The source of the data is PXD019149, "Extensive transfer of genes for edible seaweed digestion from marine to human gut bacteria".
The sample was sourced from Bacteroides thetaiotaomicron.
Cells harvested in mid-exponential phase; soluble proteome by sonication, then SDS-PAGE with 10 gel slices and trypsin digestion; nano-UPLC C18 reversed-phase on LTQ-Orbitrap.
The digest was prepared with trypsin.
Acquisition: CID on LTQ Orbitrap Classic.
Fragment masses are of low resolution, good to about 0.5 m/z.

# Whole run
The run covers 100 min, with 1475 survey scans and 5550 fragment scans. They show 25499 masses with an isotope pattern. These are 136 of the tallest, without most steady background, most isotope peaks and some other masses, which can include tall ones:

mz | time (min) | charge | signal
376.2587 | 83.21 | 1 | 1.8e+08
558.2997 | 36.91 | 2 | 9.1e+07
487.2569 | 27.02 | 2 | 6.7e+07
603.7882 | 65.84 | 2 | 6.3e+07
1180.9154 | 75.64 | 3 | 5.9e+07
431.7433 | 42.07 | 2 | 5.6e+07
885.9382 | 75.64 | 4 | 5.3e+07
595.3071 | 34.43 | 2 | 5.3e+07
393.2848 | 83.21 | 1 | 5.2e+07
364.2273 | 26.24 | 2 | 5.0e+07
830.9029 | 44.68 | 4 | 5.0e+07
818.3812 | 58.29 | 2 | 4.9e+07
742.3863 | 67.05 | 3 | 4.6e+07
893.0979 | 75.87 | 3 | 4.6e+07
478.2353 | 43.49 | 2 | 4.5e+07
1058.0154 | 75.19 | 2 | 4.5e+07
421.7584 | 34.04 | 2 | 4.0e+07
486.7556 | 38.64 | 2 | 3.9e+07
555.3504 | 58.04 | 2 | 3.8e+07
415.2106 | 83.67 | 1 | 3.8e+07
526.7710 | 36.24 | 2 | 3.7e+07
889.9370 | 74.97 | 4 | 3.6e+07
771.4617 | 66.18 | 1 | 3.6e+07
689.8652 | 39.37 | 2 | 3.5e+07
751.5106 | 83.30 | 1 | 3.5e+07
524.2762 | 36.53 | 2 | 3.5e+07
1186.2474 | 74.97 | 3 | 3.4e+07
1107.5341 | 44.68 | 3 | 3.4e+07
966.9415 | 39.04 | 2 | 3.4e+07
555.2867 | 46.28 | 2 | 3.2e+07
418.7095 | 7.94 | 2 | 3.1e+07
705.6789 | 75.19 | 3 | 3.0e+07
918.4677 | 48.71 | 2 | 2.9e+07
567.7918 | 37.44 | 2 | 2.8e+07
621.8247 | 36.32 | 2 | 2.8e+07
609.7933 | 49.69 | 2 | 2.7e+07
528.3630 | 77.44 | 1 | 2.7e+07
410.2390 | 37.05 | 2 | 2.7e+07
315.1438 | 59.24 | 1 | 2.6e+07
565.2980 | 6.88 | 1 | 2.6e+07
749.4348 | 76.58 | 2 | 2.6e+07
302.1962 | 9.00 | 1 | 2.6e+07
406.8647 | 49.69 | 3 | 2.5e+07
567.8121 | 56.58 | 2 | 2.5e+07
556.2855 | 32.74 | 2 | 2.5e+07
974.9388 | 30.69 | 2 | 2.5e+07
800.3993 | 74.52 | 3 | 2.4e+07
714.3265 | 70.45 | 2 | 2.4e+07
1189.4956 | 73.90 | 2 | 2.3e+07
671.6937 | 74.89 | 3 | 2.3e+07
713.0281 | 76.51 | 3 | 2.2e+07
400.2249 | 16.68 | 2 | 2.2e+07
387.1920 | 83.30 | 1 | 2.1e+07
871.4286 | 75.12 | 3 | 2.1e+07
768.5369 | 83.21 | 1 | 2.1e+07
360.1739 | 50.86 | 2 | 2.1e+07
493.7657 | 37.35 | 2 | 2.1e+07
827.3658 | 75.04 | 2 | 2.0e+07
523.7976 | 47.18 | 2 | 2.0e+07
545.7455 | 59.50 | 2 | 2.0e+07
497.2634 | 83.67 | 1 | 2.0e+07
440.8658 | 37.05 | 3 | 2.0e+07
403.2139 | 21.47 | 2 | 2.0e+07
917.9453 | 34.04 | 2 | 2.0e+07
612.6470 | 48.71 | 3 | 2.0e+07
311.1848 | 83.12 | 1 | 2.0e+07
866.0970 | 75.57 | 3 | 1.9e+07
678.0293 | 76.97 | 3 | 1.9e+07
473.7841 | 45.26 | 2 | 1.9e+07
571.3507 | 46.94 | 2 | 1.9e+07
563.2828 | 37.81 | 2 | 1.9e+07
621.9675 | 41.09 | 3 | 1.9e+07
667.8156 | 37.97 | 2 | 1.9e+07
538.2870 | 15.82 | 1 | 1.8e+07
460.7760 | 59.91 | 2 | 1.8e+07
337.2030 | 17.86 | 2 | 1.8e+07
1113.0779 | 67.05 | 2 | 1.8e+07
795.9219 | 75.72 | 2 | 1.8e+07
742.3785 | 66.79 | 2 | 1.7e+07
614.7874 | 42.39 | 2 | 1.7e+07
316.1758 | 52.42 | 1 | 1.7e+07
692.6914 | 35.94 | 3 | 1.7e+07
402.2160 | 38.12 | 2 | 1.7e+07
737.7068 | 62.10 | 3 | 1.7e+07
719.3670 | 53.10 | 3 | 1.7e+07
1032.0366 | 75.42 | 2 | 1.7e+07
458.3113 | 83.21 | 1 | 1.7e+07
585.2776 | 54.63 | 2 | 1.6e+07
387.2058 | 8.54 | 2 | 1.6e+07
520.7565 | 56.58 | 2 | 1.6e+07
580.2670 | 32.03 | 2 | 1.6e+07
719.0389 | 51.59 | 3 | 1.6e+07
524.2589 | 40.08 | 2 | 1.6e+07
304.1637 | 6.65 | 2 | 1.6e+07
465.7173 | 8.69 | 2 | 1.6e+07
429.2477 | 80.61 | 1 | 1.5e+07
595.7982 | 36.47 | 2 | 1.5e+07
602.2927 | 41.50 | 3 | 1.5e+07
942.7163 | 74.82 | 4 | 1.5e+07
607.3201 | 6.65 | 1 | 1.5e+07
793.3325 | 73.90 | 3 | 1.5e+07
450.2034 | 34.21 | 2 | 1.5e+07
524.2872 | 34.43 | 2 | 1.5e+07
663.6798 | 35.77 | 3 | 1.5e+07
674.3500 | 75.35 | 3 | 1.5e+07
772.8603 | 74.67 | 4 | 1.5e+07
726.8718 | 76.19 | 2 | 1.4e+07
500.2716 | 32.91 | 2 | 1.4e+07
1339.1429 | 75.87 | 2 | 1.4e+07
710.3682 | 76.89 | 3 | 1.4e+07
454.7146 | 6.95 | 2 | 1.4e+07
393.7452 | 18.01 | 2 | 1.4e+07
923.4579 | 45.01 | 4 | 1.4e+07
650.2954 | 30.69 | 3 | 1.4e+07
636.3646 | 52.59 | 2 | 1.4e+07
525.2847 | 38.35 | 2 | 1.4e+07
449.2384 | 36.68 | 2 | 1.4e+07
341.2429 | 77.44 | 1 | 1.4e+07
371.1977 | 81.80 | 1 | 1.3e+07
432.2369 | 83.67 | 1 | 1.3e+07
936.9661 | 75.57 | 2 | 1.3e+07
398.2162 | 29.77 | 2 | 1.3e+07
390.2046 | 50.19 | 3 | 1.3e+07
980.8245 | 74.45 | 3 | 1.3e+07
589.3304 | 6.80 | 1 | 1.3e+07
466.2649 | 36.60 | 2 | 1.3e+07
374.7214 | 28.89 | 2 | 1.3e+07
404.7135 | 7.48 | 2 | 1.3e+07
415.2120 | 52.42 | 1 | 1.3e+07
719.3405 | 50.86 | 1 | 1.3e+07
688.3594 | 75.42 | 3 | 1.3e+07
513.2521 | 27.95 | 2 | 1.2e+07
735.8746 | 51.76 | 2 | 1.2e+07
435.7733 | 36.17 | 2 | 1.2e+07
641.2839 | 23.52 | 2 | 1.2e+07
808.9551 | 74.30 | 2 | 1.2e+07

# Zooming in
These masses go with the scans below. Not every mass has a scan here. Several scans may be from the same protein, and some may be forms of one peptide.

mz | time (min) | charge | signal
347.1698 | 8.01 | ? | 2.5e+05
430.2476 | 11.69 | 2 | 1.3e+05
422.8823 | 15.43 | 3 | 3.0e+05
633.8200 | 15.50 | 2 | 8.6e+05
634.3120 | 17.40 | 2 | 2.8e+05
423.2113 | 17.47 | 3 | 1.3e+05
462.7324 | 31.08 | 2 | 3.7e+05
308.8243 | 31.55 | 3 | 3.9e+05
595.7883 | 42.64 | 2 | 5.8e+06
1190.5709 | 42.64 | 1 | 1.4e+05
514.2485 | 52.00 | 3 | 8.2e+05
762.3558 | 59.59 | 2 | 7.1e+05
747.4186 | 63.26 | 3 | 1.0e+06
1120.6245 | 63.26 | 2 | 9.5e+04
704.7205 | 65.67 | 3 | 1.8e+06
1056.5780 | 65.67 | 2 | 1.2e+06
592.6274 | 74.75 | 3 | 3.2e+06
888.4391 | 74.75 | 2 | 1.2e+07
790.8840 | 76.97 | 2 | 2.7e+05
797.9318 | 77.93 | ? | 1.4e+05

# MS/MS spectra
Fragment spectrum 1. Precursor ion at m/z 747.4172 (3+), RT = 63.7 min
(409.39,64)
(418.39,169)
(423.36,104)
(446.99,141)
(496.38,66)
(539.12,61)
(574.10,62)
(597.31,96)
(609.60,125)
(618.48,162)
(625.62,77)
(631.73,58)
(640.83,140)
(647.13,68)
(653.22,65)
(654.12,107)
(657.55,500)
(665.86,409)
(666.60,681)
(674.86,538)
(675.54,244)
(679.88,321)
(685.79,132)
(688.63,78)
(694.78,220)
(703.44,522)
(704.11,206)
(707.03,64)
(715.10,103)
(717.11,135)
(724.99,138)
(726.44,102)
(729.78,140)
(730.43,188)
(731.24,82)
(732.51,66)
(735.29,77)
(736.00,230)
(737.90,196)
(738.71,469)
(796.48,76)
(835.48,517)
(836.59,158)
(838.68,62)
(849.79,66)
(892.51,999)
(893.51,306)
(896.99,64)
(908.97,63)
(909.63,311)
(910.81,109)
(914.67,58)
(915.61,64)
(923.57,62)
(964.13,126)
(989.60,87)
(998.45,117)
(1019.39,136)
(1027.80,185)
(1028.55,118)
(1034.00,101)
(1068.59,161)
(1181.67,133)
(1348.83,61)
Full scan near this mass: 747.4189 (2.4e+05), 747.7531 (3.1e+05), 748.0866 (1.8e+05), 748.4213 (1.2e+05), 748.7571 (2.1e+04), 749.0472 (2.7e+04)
Peptide: KLLDQVVIPAGTLGPNQSYAR
Posterior probability: 0.99
Other candidates: none close
Source protein: Lamin tail domain-containing protein (BatF92_30390, A0A0N7I9S4)
What each peak is: 409.39 y3, 496.38 y4, 835.48 y7, 418.39 y7++, 892.51 y8, 446.99 y8++, 666.60 y13++, 796.48 b7, 909.63 b8, 618.48 b12++, 1348.83 b13, 674.86 b13++, 703.44 b14++, 998.45 b19++, 1034.00 b20++, 657.55 y13-H2O++, 609.60 b12-H2O++ or y12-NH3++, 836.59 y7 iso1, 893.51 y8 iso1, 910.81 b8 iso1

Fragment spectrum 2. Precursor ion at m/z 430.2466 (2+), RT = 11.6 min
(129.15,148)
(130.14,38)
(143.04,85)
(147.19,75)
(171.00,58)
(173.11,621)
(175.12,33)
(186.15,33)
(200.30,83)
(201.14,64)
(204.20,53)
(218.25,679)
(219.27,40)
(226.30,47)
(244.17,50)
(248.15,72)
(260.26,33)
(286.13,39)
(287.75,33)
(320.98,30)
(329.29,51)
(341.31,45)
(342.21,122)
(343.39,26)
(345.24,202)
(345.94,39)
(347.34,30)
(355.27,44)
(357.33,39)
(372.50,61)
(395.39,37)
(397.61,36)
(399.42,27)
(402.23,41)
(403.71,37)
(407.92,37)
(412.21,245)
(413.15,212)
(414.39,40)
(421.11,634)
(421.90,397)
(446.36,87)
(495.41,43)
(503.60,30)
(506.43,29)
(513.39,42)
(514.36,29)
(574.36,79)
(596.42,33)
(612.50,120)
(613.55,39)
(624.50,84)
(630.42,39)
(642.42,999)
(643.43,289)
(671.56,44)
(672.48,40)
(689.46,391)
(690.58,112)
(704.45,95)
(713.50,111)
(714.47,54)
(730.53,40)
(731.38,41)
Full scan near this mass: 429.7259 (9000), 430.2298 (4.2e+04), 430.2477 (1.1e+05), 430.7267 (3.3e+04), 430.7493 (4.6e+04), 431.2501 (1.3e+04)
Peptide: GIDKVEAK
Posterior probability: 0.99
Other candidates: none close
Source protein: Lamin tail domain-containing protein (BatF92_30390, A0A0N7I9S4)
What each peak is: 147.19 y1, 218.25 y2, 347.34 y3, 446.36 y4, 574.36 y5, 689.46 y6, 345.24 y6++, 286.13 b3, 513.39 b5, 642.42 b6, 713.50 b7, 129.15 y1-H2O, 200.30 y2-H2O, 329.29 y3-H2O, 495.41 b5-H2O, 624.50 b6-H2O, 143.04 a2, 421.11 p-H2O++, 643.43 b6 iso1, 690.58 y6 iso1, 714.47 b7 iso1

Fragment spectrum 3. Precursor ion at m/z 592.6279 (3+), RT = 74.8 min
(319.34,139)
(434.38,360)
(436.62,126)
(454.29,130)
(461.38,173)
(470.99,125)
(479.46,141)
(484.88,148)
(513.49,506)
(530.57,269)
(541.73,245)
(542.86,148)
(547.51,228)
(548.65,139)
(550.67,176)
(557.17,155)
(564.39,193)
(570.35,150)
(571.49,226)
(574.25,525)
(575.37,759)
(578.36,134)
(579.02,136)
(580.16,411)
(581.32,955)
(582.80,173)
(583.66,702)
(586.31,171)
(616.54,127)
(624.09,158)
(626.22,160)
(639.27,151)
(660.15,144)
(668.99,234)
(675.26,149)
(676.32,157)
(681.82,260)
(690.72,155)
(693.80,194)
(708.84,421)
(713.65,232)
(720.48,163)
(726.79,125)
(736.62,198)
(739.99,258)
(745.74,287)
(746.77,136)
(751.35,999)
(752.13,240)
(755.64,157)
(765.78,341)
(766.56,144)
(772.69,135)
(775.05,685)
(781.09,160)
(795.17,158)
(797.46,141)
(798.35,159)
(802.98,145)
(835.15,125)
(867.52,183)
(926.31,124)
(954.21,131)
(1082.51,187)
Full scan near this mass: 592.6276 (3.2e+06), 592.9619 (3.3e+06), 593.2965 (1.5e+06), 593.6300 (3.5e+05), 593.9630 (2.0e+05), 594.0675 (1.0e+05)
Peptide: LNPETANWVGLFDSGR
Posterior probability: 0.99
Other candidates: none close
Source protein: Lamin tail domain-containing protein (BatF92_30390, A0A0N7I9S4)
What each peak is: 319.34 y3, 434.38 y4, 581.32 y5, 751.35 y7, 775.05 y14++, 454.29 b4, 626.22 b6, 926.31 b8, 513.49 b9++, 1082.51 b10, 541.73 b10++, 676.32 y6-H2O

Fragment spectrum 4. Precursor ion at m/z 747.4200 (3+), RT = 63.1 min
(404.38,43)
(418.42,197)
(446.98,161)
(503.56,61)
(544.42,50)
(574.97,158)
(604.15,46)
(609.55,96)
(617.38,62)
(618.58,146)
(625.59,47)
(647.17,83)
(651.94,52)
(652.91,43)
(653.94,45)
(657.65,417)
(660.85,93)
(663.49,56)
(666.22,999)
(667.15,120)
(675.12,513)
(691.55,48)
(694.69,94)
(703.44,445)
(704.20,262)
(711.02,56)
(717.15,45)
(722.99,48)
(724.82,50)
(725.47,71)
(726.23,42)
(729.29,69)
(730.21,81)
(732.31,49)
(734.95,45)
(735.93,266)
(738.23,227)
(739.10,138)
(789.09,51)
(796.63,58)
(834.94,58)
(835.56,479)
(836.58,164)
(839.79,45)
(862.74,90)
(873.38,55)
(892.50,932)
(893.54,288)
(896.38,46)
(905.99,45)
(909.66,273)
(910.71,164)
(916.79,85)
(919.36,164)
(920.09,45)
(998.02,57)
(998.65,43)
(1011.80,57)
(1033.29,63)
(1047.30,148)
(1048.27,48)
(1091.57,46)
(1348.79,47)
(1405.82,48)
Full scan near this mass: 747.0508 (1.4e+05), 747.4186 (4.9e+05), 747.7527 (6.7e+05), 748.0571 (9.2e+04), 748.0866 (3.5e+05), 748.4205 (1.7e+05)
Same precursor as scan 1. Recurring here: that scan's b13, b13++, b14++, b19++, y7, y7++, y8 and y8++.
Peptide: KLLDQVVIPAGTLGPNQSYAR
Posterior probability: 0.99
Other candidates: none close
Source protein: Lamin tail domain-containing protein (BatF92_30390, A0A0N7I9S4)
What each peak is: 738.23 y6, 835.56 y7, 418.42 y7++, 892.50 y8, 446.98 y8++, 722.99 y14++, 796.63 b7, 909.66 b8, 618.58 b12++, 1348.79 b13, 675.12 b13++, 1405.82 b14, 703.44 b14++, 916.79 b18++, 998.02 b19++, 657.65 y13-H2O++, 694.69 b14-H2O++, 609.55 b12-H2O++ or y12-NH3++, 666.22 y13++ or b13-H2O++, 739.10 y6 iso1, 836.58 y7 iso1, 893.54 y8 iso1, 910.71 b8 iso1

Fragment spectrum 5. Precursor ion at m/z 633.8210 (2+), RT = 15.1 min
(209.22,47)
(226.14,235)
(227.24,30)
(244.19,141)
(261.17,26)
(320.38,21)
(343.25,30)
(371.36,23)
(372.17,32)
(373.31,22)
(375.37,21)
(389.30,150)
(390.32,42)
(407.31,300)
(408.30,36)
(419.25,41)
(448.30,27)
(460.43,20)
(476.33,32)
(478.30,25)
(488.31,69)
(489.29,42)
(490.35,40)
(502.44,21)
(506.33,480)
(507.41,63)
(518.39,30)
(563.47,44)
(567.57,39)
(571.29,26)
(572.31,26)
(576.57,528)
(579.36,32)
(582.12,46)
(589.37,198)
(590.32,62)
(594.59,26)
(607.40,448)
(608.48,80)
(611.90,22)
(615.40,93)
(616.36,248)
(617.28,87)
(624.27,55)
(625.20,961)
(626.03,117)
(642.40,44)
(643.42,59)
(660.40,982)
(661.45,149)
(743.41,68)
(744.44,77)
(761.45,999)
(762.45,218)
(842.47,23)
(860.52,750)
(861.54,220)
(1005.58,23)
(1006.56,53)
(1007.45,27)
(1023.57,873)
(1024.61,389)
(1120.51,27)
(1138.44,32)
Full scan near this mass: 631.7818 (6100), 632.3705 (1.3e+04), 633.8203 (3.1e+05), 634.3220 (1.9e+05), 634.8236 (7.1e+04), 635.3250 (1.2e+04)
Peptide: DKYVTPSTNNK
Posterior probability: 0.99
Other candidates: none close
Source protein: Lamin tail domain-containing protein (BatF92_30390, A0A0N7I9S4)
What each peak is: 261.17 y2, 375.37 y3, 476.33 y4, 563.47 y5, 660.40 y6, 761.45 y7, 860.52 y8, 1023.57 y9, 576.57 y10++, 244.19 b2, 407.31 b3, 506.33 b4, 607.40 b5, 1120.51 b10, 642.40 y6-H2O, 643.42 y6-NH3, 743.41 y7-H2O, 744.44 y7-NH3, 842.47 y8-H2O, 1005.58 y9-H2O, 226.14 b2-H2O, 389.30 b3-H2O, 488.31 b4-H2O, 589.37 b5-H2O, 478.30 a4, 579.36 a5, 625.20 p-H2O++, 408.30 b3 iso1, 507.41 b4 iso1, 608.48 b5 iso1, 661.45 y6 iso1, 762.45 y7 iso1, 861.54 y8 iso1, 1024.61 y9 iso1

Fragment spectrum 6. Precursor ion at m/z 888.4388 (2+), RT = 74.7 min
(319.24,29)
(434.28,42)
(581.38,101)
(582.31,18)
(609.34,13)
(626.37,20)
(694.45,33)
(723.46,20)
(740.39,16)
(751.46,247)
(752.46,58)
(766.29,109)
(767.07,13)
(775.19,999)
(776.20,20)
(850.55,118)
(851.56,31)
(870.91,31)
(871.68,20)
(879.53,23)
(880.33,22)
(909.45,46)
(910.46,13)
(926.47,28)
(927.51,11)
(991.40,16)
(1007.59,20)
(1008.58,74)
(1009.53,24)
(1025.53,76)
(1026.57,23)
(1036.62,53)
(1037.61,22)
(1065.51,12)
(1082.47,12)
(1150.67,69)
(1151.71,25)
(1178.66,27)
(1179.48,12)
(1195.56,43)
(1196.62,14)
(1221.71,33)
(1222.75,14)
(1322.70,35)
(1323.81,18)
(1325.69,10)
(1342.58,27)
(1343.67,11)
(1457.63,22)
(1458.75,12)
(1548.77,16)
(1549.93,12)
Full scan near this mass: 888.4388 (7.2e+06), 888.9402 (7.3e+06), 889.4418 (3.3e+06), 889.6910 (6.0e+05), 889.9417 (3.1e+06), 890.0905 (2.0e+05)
Same neutral mass as scan 3, at another charge and at about the same time. Recurring here: that scan's b6, b8, y3, y4, y5, y7 and y14++.
Peptide: LNPETANWVGLFDSGR
Posterior probability: 0.99
Other candidates: none close
Source protein: Lamin tail domain-containing protein (BatF92_30390, A0A0N7I9S4)
What each peak is: 319.24 y3, 434.28 y4, 581.38 y5, 694.45 y6, 751.46 y7, 850.55 y8, 1036.62 y9, 1150.67 y10, 1221.71 y11, 1322.70 y12, 775.19 y14++, 626.37 b6, 740.39 b7, 926.47 b8, 1025.53 b9, 1195.56 b11, 766.29 y14-H2O++, 609.34 b6-NH3, 723.46 b7-NH3, 909.45 b8-NH3, 1007.59 b9-H2O, 1008.58 b9-NH3, 1178.66 b11-NH3, 1325.69 b12-NH3, 879.53 p-H2O++, 582.31 y5 iso1, 752.46 y7 iso1, 851.56 y8 iso1, 910.46 b8-NH3 iso1, 927.51 b8 iso1, 1009.53 b9-NH3 iso1, 1026.57 b9 iso1, 1037.61 y9 iso1, 1151.71 y10 iso1, 1179.48 b11-NH3 iso1, 1196.62 b11 iso1, 1222.75 y11 iso1, 1323.81 y12 iso1

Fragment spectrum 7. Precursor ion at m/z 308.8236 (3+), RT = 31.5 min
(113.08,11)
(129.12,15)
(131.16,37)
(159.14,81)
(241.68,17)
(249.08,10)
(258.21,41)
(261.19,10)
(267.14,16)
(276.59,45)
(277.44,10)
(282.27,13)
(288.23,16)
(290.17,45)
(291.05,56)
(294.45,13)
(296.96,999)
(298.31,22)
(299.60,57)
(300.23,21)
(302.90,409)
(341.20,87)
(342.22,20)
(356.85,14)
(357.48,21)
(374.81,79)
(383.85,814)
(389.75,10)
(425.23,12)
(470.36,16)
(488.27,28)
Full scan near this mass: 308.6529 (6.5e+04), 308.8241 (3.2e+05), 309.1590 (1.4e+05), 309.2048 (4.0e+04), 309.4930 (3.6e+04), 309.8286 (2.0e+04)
Peptide: GTFHTSFK
Posterior probability: 0.95
Other candidates: none close
Source protein: Lamin tail domain-containing protein (BatF92_30390, A0A0N7I9S4)
What each peak is: 383.85 y6++, 159.14 b2, 374.81 y6-H2O++, 131.16 a2, 302.90 p-H2O+++

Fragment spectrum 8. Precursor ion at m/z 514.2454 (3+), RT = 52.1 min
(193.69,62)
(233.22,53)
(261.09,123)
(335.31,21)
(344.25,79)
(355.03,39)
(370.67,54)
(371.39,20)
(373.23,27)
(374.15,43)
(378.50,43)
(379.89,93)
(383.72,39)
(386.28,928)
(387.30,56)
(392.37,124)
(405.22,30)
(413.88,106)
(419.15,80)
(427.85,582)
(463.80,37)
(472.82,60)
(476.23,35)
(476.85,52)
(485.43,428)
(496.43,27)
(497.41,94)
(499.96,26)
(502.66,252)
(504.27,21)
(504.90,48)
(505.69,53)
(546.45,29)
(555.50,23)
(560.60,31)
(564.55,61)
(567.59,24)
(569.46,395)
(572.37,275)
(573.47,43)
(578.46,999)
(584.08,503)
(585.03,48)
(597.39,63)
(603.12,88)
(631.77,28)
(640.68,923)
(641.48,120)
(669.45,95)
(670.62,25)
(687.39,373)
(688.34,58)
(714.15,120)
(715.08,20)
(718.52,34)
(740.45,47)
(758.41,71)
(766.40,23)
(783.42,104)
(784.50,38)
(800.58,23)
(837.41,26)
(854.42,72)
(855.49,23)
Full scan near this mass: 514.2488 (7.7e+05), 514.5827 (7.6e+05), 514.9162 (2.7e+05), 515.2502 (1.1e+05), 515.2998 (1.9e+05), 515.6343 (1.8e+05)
Peptide: QHALFWADGEPNR
Posterior probability: 0.99
Other candidates: none close
Source protein: Lamin tail domain-containing protein (BatF92_30390, A0A0N7I9S4)
What each peak is: 386.28 y3, 572.37 y5, 687.39 y6, 344.25 y6++, 758.41 y7, 379.89 y7++, 472.82 y8++, 546.45 y9++, 603.12 y10++, 597.39 b5, 783.42 b6, 392.37 b6++, 854.42 b7, 427.85 b7++, 485.43 b8++, 578.46 b10++, 497.41 y4-H2O, 387.30 y3 iso1, 573.47 y5 iso1, 688.34 y6 iso1, 784.50 b6 iso1, 855.49 b7 iso1

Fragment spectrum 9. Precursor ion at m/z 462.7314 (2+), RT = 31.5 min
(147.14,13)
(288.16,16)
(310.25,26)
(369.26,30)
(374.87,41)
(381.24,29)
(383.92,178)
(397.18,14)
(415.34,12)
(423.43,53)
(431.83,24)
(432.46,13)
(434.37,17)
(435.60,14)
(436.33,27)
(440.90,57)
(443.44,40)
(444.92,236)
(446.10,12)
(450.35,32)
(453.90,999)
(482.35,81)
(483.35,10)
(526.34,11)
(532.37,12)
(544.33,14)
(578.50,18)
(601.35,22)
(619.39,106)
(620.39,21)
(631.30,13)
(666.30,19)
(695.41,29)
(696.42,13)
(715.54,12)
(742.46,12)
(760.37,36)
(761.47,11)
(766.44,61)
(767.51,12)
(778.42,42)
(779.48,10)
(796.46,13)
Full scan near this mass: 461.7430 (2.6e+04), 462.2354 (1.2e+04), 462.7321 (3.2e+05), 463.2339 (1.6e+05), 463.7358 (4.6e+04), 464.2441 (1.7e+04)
Peptide: GTFHTSFK
Posterior probability: 0.99
Other candidates: none close
Source protein: Lamin tail domain-containing protein (BatF92_30390, A0A0N7I9S4)
What each peak is: 381.24 y3, 482.35 y4, 619.39 y5, 310.25 y5++, 766.44 y6, 383.92 y6++, 443.44 b4, 778.42 b7, 601.35 y5-H2O, 374.87 y6-H2O++, 760.37 b7-H2O, 453.90 p-H2O++, 483.35 y4 iso1, 620.39 y5 iso1, 761.47 b7-H2O iso1, 767.51 y6 iso1, 779.48 b7 iso1

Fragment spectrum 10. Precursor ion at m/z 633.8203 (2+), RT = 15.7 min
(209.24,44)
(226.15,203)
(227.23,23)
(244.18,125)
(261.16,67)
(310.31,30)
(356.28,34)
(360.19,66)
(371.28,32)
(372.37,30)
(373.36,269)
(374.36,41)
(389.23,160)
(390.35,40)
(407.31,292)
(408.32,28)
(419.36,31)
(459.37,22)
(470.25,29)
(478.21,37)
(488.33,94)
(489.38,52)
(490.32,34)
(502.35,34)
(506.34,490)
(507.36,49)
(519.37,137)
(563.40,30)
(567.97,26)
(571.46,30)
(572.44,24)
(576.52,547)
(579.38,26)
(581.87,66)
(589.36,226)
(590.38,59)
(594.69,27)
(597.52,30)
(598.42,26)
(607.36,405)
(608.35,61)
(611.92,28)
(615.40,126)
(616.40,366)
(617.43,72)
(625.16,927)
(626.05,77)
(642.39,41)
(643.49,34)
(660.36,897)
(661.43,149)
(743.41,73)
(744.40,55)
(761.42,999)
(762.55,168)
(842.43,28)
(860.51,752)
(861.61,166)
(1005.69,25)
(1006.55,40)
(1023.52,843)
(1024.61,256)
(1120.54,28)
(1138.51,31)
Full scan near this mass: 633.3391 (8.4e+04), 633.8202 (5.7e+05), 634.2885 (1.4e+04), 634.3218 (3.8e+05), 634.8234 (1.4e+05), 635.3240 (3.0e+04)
Same precursor as scan 5. Shared peaks include scan 5's b10, y2, y5, y6, y7, y8, y9 and y10++.
Peptide: DKYVTPSTNNK
Posterior probability: 0.99
Other candidates: none close
Source protein: Lamin tail domain-containing protein (BatF92_30390, A0A0N7I9S4)
What each peak is: 261.16 y2, 563.40 y5, 660.36 y6, 761.42 y7, 860.51 y8, 1023.52 y9, 576.52 y10++, 244.18 b2, 407.31 b3, 506.34 b4, 607.36 b5, 1120.54 b10, 642.39 y6-H2O, 743.41 y7-H2O, 842.43 y8-H2O, 226.15 b2-H2O, 389.23 b3-H2O, 488.33 b4-H2O, 589.36 b5-H2O, 579.38 a5, 625.16 p-H2O++, 408.32 b3 iso1, 507.36 b4 iso1, 608.35 b5 iso1, 661.43 y6 iso1, 762.55 y7 iso1, 861.61 y8 iso1, 1024.61 y9 iso1

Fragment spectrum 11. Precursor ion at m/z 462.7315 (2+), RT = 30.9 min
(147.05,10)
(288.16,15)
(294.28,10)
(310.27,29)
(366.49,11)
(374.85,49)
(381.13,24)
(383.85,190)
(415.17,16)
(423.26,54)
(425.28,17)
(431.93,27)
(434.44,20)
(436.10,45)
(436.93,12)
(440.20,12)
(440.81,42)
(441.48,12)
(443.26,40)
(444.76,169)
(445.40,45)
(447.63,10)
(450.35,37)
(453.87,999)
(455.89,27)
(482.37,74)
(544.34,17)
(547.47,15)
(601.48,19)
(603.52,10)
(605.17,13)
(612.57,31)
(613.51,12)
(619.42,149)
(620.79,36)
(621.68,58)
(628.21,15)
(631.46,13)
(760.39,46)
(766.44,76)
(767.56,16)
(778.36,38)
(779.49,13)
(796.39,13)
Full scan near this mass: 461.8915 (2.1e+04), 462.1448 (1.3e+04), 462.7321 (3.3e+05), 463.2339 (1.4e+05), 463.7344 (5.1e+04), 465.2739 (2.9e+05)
Same precursor as scan 9. Shared peaks include that scan's b4, b7, y3, y4, y5, y5++, y6 and y6++.
Peptide: GTFHTSFK
Posterior probability: 0.99
Other candidates: none close
Source protein: Lamin tail domain-containing protein (BatF92_30390, A0A0N7I9S4)
What each peak is: 381.13 y3, 482.37 y4, 619.42 y5, 310.27 y5++, 766.44 y6, 383.85 y6++, 443.26 b4, 778.36 b7, 760.39 b7-H2O, 453.87 p-H2O++, 767.56 y6 iso1, 779.49 b7 iso1

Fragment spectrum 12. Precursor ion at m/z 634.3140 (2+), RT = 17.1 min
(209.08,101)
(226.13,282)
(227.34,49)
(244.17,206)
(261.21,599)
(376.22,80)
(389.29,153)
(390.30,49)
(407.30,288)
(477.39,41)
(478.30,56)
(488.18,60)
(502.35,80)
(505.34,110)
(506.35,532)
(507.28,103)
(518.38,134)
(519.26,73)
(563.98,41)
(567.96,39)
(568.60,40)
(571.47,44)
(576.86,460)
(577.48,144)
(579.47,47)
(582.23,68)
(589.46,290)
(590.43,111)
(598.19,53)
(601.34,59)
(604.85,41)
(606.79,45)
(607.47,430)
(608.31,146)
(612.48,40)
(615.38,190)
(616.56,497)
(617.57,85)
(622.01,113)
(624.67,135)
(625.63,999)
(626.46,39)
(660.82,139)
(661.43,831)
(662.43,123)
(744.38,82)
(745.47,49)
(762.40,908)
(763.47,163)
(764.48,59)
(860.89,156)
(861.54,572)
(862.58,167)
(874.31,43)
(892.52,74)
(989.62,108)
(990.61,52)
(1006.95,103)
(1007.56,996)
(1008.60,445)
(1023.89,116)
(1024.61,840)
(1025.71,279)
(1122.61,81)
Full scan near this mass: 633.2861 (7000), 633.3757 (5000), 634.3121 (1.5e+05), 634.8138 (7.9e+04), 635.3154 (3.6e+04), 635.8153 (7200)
Compared with scan 5, this peptide measures about 0.99 Da heavier. Recurring here: scan 5's b2, b3, b4, b5, y2 and y10++.
Peptide: DKYVTPSTN(+0.98)NK
Posterior probability: 0.99
Other candidates: none close
Source protein: Lamin tail domain-containing protein (BatF92_30390, A0A0N7I9S4)
What each peak is: 261.21 y2, 376.22 y3, 477.39 y4, 661.43 y6, 762.40 y7, 861.54 y8, 1024.61 y9, 576.86 y10++, 244.17 b2, 407.30 b3, 506.35 b4, 607.47 b5, 892.52 b8, 1007.56 b9, 744.38 y7-H2O, 567.96 y10-H2O++, 226.13 b2-H2O, 389.29 b3-H2O, 589.46 b5-H2O, 989.62 b9-H2O, 478.30 a4, 579.47 a5, 625.63 p-H2O++, 507.28 b4 iso1, 590.43 b5-H2O iso1, 608.31 b5 iso1, 662.43 y6 iso1, 763.47 y7 iso1, 862.58 y8 iso1, 1008.60 b9 iso1, 1025.71 y9 iso1

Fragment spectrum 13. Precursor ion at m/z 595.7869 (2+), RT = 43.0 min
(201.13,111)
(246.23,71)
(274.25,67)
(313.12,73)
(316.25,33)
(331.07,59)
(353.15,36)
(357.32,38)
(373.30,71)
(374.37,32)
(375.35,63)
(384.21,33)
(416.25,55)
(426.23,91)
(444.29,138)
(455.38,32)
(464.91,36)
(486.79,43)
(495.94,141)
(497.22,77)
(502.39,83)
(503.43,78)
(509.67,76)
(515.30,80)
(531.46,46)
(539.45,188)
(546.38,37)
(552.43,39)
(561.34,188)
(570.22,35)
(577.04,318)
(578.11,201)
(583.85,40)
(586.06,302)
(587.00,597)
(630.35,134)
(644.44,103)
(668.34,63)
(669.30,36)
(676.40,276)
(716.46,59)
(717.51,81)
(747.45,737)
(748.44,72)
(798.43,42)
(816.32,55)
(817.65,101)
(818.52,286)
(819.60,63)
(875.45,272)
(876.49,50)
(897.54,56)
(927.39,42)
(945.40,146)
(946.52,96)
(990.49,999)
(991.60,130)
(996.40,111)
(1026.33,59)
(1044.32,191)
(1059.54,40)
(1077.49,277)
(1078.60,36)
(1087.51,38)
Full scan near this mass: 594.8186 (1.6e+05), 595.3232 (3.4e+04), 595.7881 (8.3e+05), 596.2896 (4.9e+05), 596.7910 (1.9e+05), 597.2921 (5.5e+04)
Peptide: ISDGAADWEVK
Posterior probability: 0.99
Other candidates: none close
Source protein: Lamin tail domain-containing protein (BatF92_30390, A0A0N7I9S4)
What each peak is: 246.23 y2, 375.35 y3, 561.34 y4, 676.40 y5, 747.45 y6, 818.52 y7, 875.45 y8, 990.49 y9, 495.94 y9++, 1077.49 y10, 539.45 y10++, 201.13 b2, 316.25 b3, 373.30 b4, 444.29 b5, 515.30 b6, 630.35 b7, 816.32 b8, 945.40 b9, 357.32 y3-H2O, 1059.54 y10-H2O, 426.23 b5-H2O, 497.22 b6-H2O, 798.43 b8-H2O, 927.39 b9-H2O, 416.25 a5, 587.00 p-H2O++, 748.44 y6 iso1, 819.60 y7 iso1, 876.49 y8 iso1, 946.52 b9 iso1, 991.60 y9 iso1, 1078.60 y10 iso1

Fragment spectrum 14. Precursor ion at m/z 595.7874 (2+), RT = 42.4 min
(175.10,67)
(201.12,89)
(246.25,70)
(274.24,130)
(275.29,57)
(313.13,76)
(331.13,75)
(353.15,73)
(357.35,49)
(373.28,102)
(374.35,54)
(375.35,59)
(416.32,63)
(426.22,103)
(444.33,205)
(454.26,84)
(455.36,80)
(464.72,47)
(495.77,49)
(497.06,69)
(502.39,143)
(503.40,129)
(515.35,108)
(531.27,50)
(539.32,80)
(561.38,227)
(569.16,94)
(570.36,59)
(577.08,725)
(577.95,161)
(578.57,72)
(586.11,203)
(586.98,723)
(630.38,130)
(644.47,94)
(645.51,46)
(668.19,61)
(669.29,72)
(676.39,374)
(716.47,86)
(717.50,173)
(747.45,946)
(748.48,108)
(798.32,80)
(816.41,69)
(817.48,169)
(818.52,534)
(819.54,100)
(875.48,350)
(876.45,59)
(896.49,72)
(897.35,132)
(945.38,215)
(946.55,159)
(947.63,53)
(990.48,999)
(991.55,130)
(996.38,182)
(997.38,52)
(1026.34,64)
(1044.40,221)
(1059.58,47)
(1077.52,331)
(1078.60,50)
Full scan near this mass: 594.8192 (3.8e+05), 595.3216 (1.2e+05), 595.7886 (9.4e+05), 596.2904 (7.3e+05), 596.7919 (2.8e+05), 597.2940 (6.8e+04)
Same precursor as scan 13. Shared peaks include that scan's y5, y6, y7, y8, y9, y9++, y10 and y10++.
Peptide: ISDGAADWEVK
Posterior probability: 0.99
Other candidates: none close
Source protein: Lamin tail domain-containing protein (BatF92_30390, A0A0N7I9S4)
What each peak is: 246.25 y2, 375.35 y3, 561.38 y4, 676.39 y5, 747.45 y6, 818.52 y7, 875.48 y8, 990.48 y9, 495.77 y9++, 1077.52 y10, 539.32 y10++, 201.12 b2, 373.28 b4, 444.33 b5, 515.35 b6, 630.38 b7, 816.41 b8, 945.38 b9, 1044.40 b10, 357.35 y3-H2O, 1059.58 y10-H2O, 426.22 b5-H2O, 798.32 b8-H2O, 416.32 a5, 586.98 p-H2O++, 748.48 y6 iso1, 819.54 y7 iso1, 876.45 y8 iso1, 946.55 b9 iso1, 991.55 y9 iso1, 1078.60 y10 iso1

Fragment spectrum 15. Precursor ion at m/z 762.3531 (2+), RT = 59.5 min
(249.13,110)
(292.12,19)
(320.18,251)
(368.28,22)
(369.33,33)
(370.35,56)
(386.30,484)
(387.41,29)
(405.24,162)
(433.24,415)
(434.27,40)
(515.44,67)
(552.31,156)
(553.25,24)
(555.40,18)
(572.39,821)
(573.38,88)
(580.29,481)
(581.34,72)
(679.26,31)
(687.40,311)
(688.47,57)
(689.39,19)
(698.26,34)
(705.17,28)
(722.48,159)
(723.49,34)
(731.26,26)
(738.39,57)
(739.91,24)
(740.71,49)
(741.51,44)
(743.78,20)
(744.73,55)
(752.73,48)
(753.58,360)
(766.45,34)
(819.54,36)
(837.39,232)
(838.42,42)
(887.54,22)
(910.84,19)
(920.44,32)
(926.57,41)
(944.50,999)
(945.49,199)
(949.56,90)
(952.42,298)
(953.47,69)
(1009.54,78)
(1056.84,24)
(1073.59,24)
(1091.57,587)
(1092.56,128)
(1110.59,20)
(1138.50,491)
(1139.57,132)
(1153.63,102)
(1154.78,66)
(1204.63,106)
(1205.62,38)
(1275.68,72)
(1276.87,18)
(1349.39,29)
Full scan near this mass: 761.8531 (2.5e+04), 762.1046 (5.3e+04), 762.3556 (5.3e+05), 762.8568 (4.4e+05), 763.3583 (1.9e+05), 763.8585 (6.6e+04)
Relative to scan 8, the neutral mass is about 17.02 Da lighter. The peaks in common include that scan's y3, y5 and y6. Moved by the same mass: scan 8's b5 to 580.29, b6 to 766.45, b7 to 837.39.
Peptide: (-17.03)-QHALFWADGEPNR
Posterior probability: 0.99
Other candidates: none close
Source protein: Lamin tail domain-containing protein (BatF92_30390, A0A0N7I9S4)
What each peak is: 386.30 y3, 515.44 y4, 572.39 y5, 687.40 y6, 944.50 y8, 1091.57 y9, 1204.63 y10, 1275.68 y11, 249.13 b2, 320.18 b3, 433.24 b4, 580.29 b5, 766.45 b6, 837.39 b7, 952.42 b8, 1009.54 b9, 1138.50 b10, 368.28 y3-H2O, 369.33 y3-NH3, 555.40 y5-NH3, 926.57 y8-H2O, 1073.59 y9-H2O, 819.54 b7-H2O, 292.12 a3, 405.24 a4, 552.31 a5, 738.39 a6, 1110.59 a10, 753.58 p-H2O++, 387.41 y3 iso1, 434.27 b4 iso1, 573.38 y5 iso1, 581.34 b5 iso1, 688.47 y6 iso1, 838.42 b7 iso1, 945.49 y8 iso1, 953.47 b8 iso1, 1092.56 y9 iso1, 1139.57 b10 iso1, 1205.62 y10 iso1, 1276.87 y11 iso1

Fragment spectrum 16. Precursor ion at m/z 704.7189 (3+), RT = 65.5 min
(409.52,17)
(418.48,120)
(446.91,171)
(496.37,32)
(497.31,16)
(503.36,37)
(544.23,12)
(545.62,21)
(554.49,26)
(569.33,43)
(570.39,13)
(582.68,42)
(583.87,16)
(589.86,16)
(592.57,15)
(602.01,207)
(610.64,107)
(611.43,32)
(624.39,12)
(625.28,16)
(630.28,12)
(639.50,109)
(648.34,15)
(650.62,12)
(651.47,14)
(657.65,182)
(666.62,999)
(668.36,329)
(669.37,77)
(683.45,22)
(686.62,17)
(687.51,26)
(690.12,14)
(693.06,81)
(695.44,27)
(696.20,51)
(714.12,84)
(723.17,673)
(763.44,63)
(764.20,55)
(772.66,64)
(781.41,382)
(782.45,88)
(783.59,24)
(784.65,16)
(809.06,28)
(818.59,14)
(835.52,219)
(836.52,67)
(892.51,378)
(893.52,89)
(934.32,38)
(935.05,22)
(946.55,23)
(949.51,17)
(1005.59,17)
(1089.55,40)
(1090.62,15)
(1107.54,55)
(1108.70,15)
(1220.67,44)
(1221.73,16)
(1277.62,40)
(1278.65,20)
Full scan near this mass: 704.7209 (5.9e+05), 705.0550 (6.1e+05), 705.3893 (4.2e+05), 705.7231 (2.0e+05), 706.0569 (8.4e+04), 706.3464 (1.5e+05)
Against scan 1, the neutral mass is about 128.09 Da lighter. Recurring here: that scan's y7, y7++, y8, y8++ and y13++. Moved by the same mass, divided by the ion's charge: that scan's b7 to 668.36 (b6 here), b8 to 781.41 (b7 here), b12++ to 554.49 (b11++ here), b13 to 1220.67 (b12 here), b13++ to 610.64 (b12++ here).
Peptide: LLDQVVIPAGTLGPNQSYAR
Posterior probability: 0.99
Other candidates: none close
Source protein: Lamin tail domain-containing protein (BatF92_30390, A0A0N7I9S4)
What each peak is: 835.52 y7, 418.48 y7++, 892.51 y8, 446.91 y8++, 503.36 y9++, 666.62 y13++, 723.17 y14++, 772.66 y15++, 569.33 b5, 668.36 b6, 781.41 b7, 1107.54 b11, 554.49 b11++, 1220.67 b12, 610.64 b12++, 1277.62 b13, 639.50 b13++, 809.06 b16++, 714.12 y14-H2O++, 602.01 b12-H2O++, 657.65 y13-H2O++ or y13-NH3++, 570.39 b5 iso1, 669.37 b6 iso1, 782.45 b7 iso1, 836.52 y7 iso1, 893.52 y8 iso1, 1108.70 b11 iso1, 1221.73 b12 iso1, 1278.65 b13 iso1

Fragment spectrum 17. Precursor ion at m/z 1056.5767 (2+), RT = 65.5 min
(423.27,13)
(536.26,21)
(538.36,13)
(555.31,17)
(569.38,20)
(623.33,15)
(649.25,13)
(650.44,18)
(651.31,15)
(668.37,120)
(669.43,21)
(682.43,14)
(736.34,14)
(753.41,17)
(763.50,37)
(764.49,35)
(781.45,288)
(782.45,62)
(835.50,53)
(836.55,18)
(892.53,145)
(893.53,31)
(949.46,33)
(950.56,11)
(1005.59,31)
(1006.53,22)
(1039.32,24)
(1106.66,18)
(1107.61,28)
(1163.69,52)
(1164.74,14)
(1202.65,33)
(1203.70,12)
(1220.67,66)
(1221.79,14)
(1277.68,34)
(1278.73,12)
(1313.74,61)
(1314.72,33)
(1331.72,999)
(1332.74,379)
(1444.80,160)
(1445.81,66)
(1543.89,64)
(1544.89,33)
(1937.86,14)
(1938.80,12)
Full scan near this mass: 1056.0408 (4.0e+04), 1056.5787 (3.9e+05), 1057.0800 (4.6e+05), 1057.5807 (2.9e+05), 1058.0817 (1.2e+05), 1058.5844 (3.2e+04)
Same neutral mass as scan 16, in a different charge state and at about the same time. The peaks in common include scan 16's b5, b6, b7, b11, b12, b13, y7 and y8.
Peptide: LLDQVVIPAGTLGPNQSYAR
Posterior probability: 0.90
Other candidates: none close
Source protein: Lamin tail domain-containing protein (BatF92_30390, A0A0N7I9S4)
What each peak is: 835.50 y7, 892.53 y8, 1005.59 y9, 1163.69 y11, 1331.72 y13, 1444.80 y14, 1543.89 y15, 569.38 b5, 668.37 b6, 781.45 b7, 949.46 b9, 1107.61 b11, 1220.67 b12, 1277.68 b13, 1313.74 y13-H2O, 650.44 b6-H2O, 763.50 b7-H2O, 1202.65 b12-H2O, 669.43 b6 iso1, 782.45 b7 iso1, 836.55 y7 iso1, 893.53 y8 iso1, 950.56 b9 iso1, 1164.74 y11 iso1, 1221.79 b12 iso1, 1278.73 b13 iso1, 1332.74 y13 iso1, 1445.81 y14 iso1, 1544.89 y15 iso1

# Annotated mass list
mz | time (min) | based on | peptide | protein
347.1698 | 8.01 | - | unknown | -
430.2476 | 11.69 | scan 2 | GIDKVEAK | Lamin tail domain-containing protein (A0A0N7I9S4)
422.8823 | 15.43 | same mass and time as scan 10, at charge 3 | DKYVTPSTNNK | Lamin tail domain-containing protein (A0A0N7I9S4)
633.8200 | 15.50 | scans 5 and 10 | DKYVTPSTNNK | Lamin tail domain-containing protein (A0A0N7I9S4)
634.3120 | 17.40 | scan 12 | DKYVTPSTN(+0.98)NK | Lamin tail domain-containing protein (A0A0N7I9S4)
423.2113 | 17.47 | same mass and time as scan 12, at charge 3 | DKYVTPSTN(+0.98)NK | Lamin tail domain-containing protein (A0A0N7I9S4)
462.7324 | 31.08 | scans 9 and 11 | GTFHTSFK | Lamin tail domain-containing protein (A0A0N7I9S4)
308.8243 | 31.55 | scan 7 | GTFHTSFK | Lamin tail domain-containing protein (A0A0N7I9S4)
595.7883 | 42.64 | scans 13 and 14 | ISDGAADWEVK | Lamin tail domain-containing protein (A0A0N7I9S4)
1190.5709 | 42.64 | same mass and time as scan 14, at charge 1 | ISDGAADWEVK | Lamin tail domain-containing protein (A0A0N7I9S4)
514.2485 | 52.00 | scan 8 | QHALFWADGEPNR | Lamin tail domain-containing protein (A0A0N7I9S4)
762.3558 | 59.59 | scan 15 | (-17.03)-QHALFWADGEPNR | Lamin tail domain-containing protein (A0A0N7I9S4)
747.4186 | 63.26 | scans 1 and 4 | KLLDQVVIPAGTLGPNQSYAR | Lamin tail domain-containing protein (A0A0N7I9S4)
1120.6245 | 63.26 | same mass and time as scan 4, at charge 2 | KLLDQVVIPAGTLGPNQSYAR | Lamin tail domain-containing protein (A0A0N7I9S4)
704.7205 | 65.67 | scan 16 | LLDQVVIPAGTLGPNQSYAR | Lamin tail domain-containing protein (A0A0N7I9S4)
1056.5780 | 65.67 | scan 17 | LLDQVVIPAGTLGPNQSYAR | Lamin tail domain-containing protein (A0A0N7I9S4)
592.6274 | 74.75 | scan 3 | LNPETANWVGLFDSGR | Lamin tail domain-containing protein (A0A0N7I9S4)
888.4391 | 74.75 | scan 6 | LNPETANWVGLFDSGR | Lamin tail domain-containing protein (A0A0N7I9S4)
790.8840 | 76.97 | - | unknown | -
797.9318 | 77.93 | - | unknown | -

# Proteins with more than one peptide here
- Scans 1, 2, 3, 4, 5, 6, 7, 8, 9, 10, 11, 12, 13, 14, 15, 16 and 17: 8 peptides of Lamin tail domain-containing protein (BatF92_30390, A0A0N7I9S4). These scans cover residues 98-166, 171-181 and 241-248 of its 306 residues.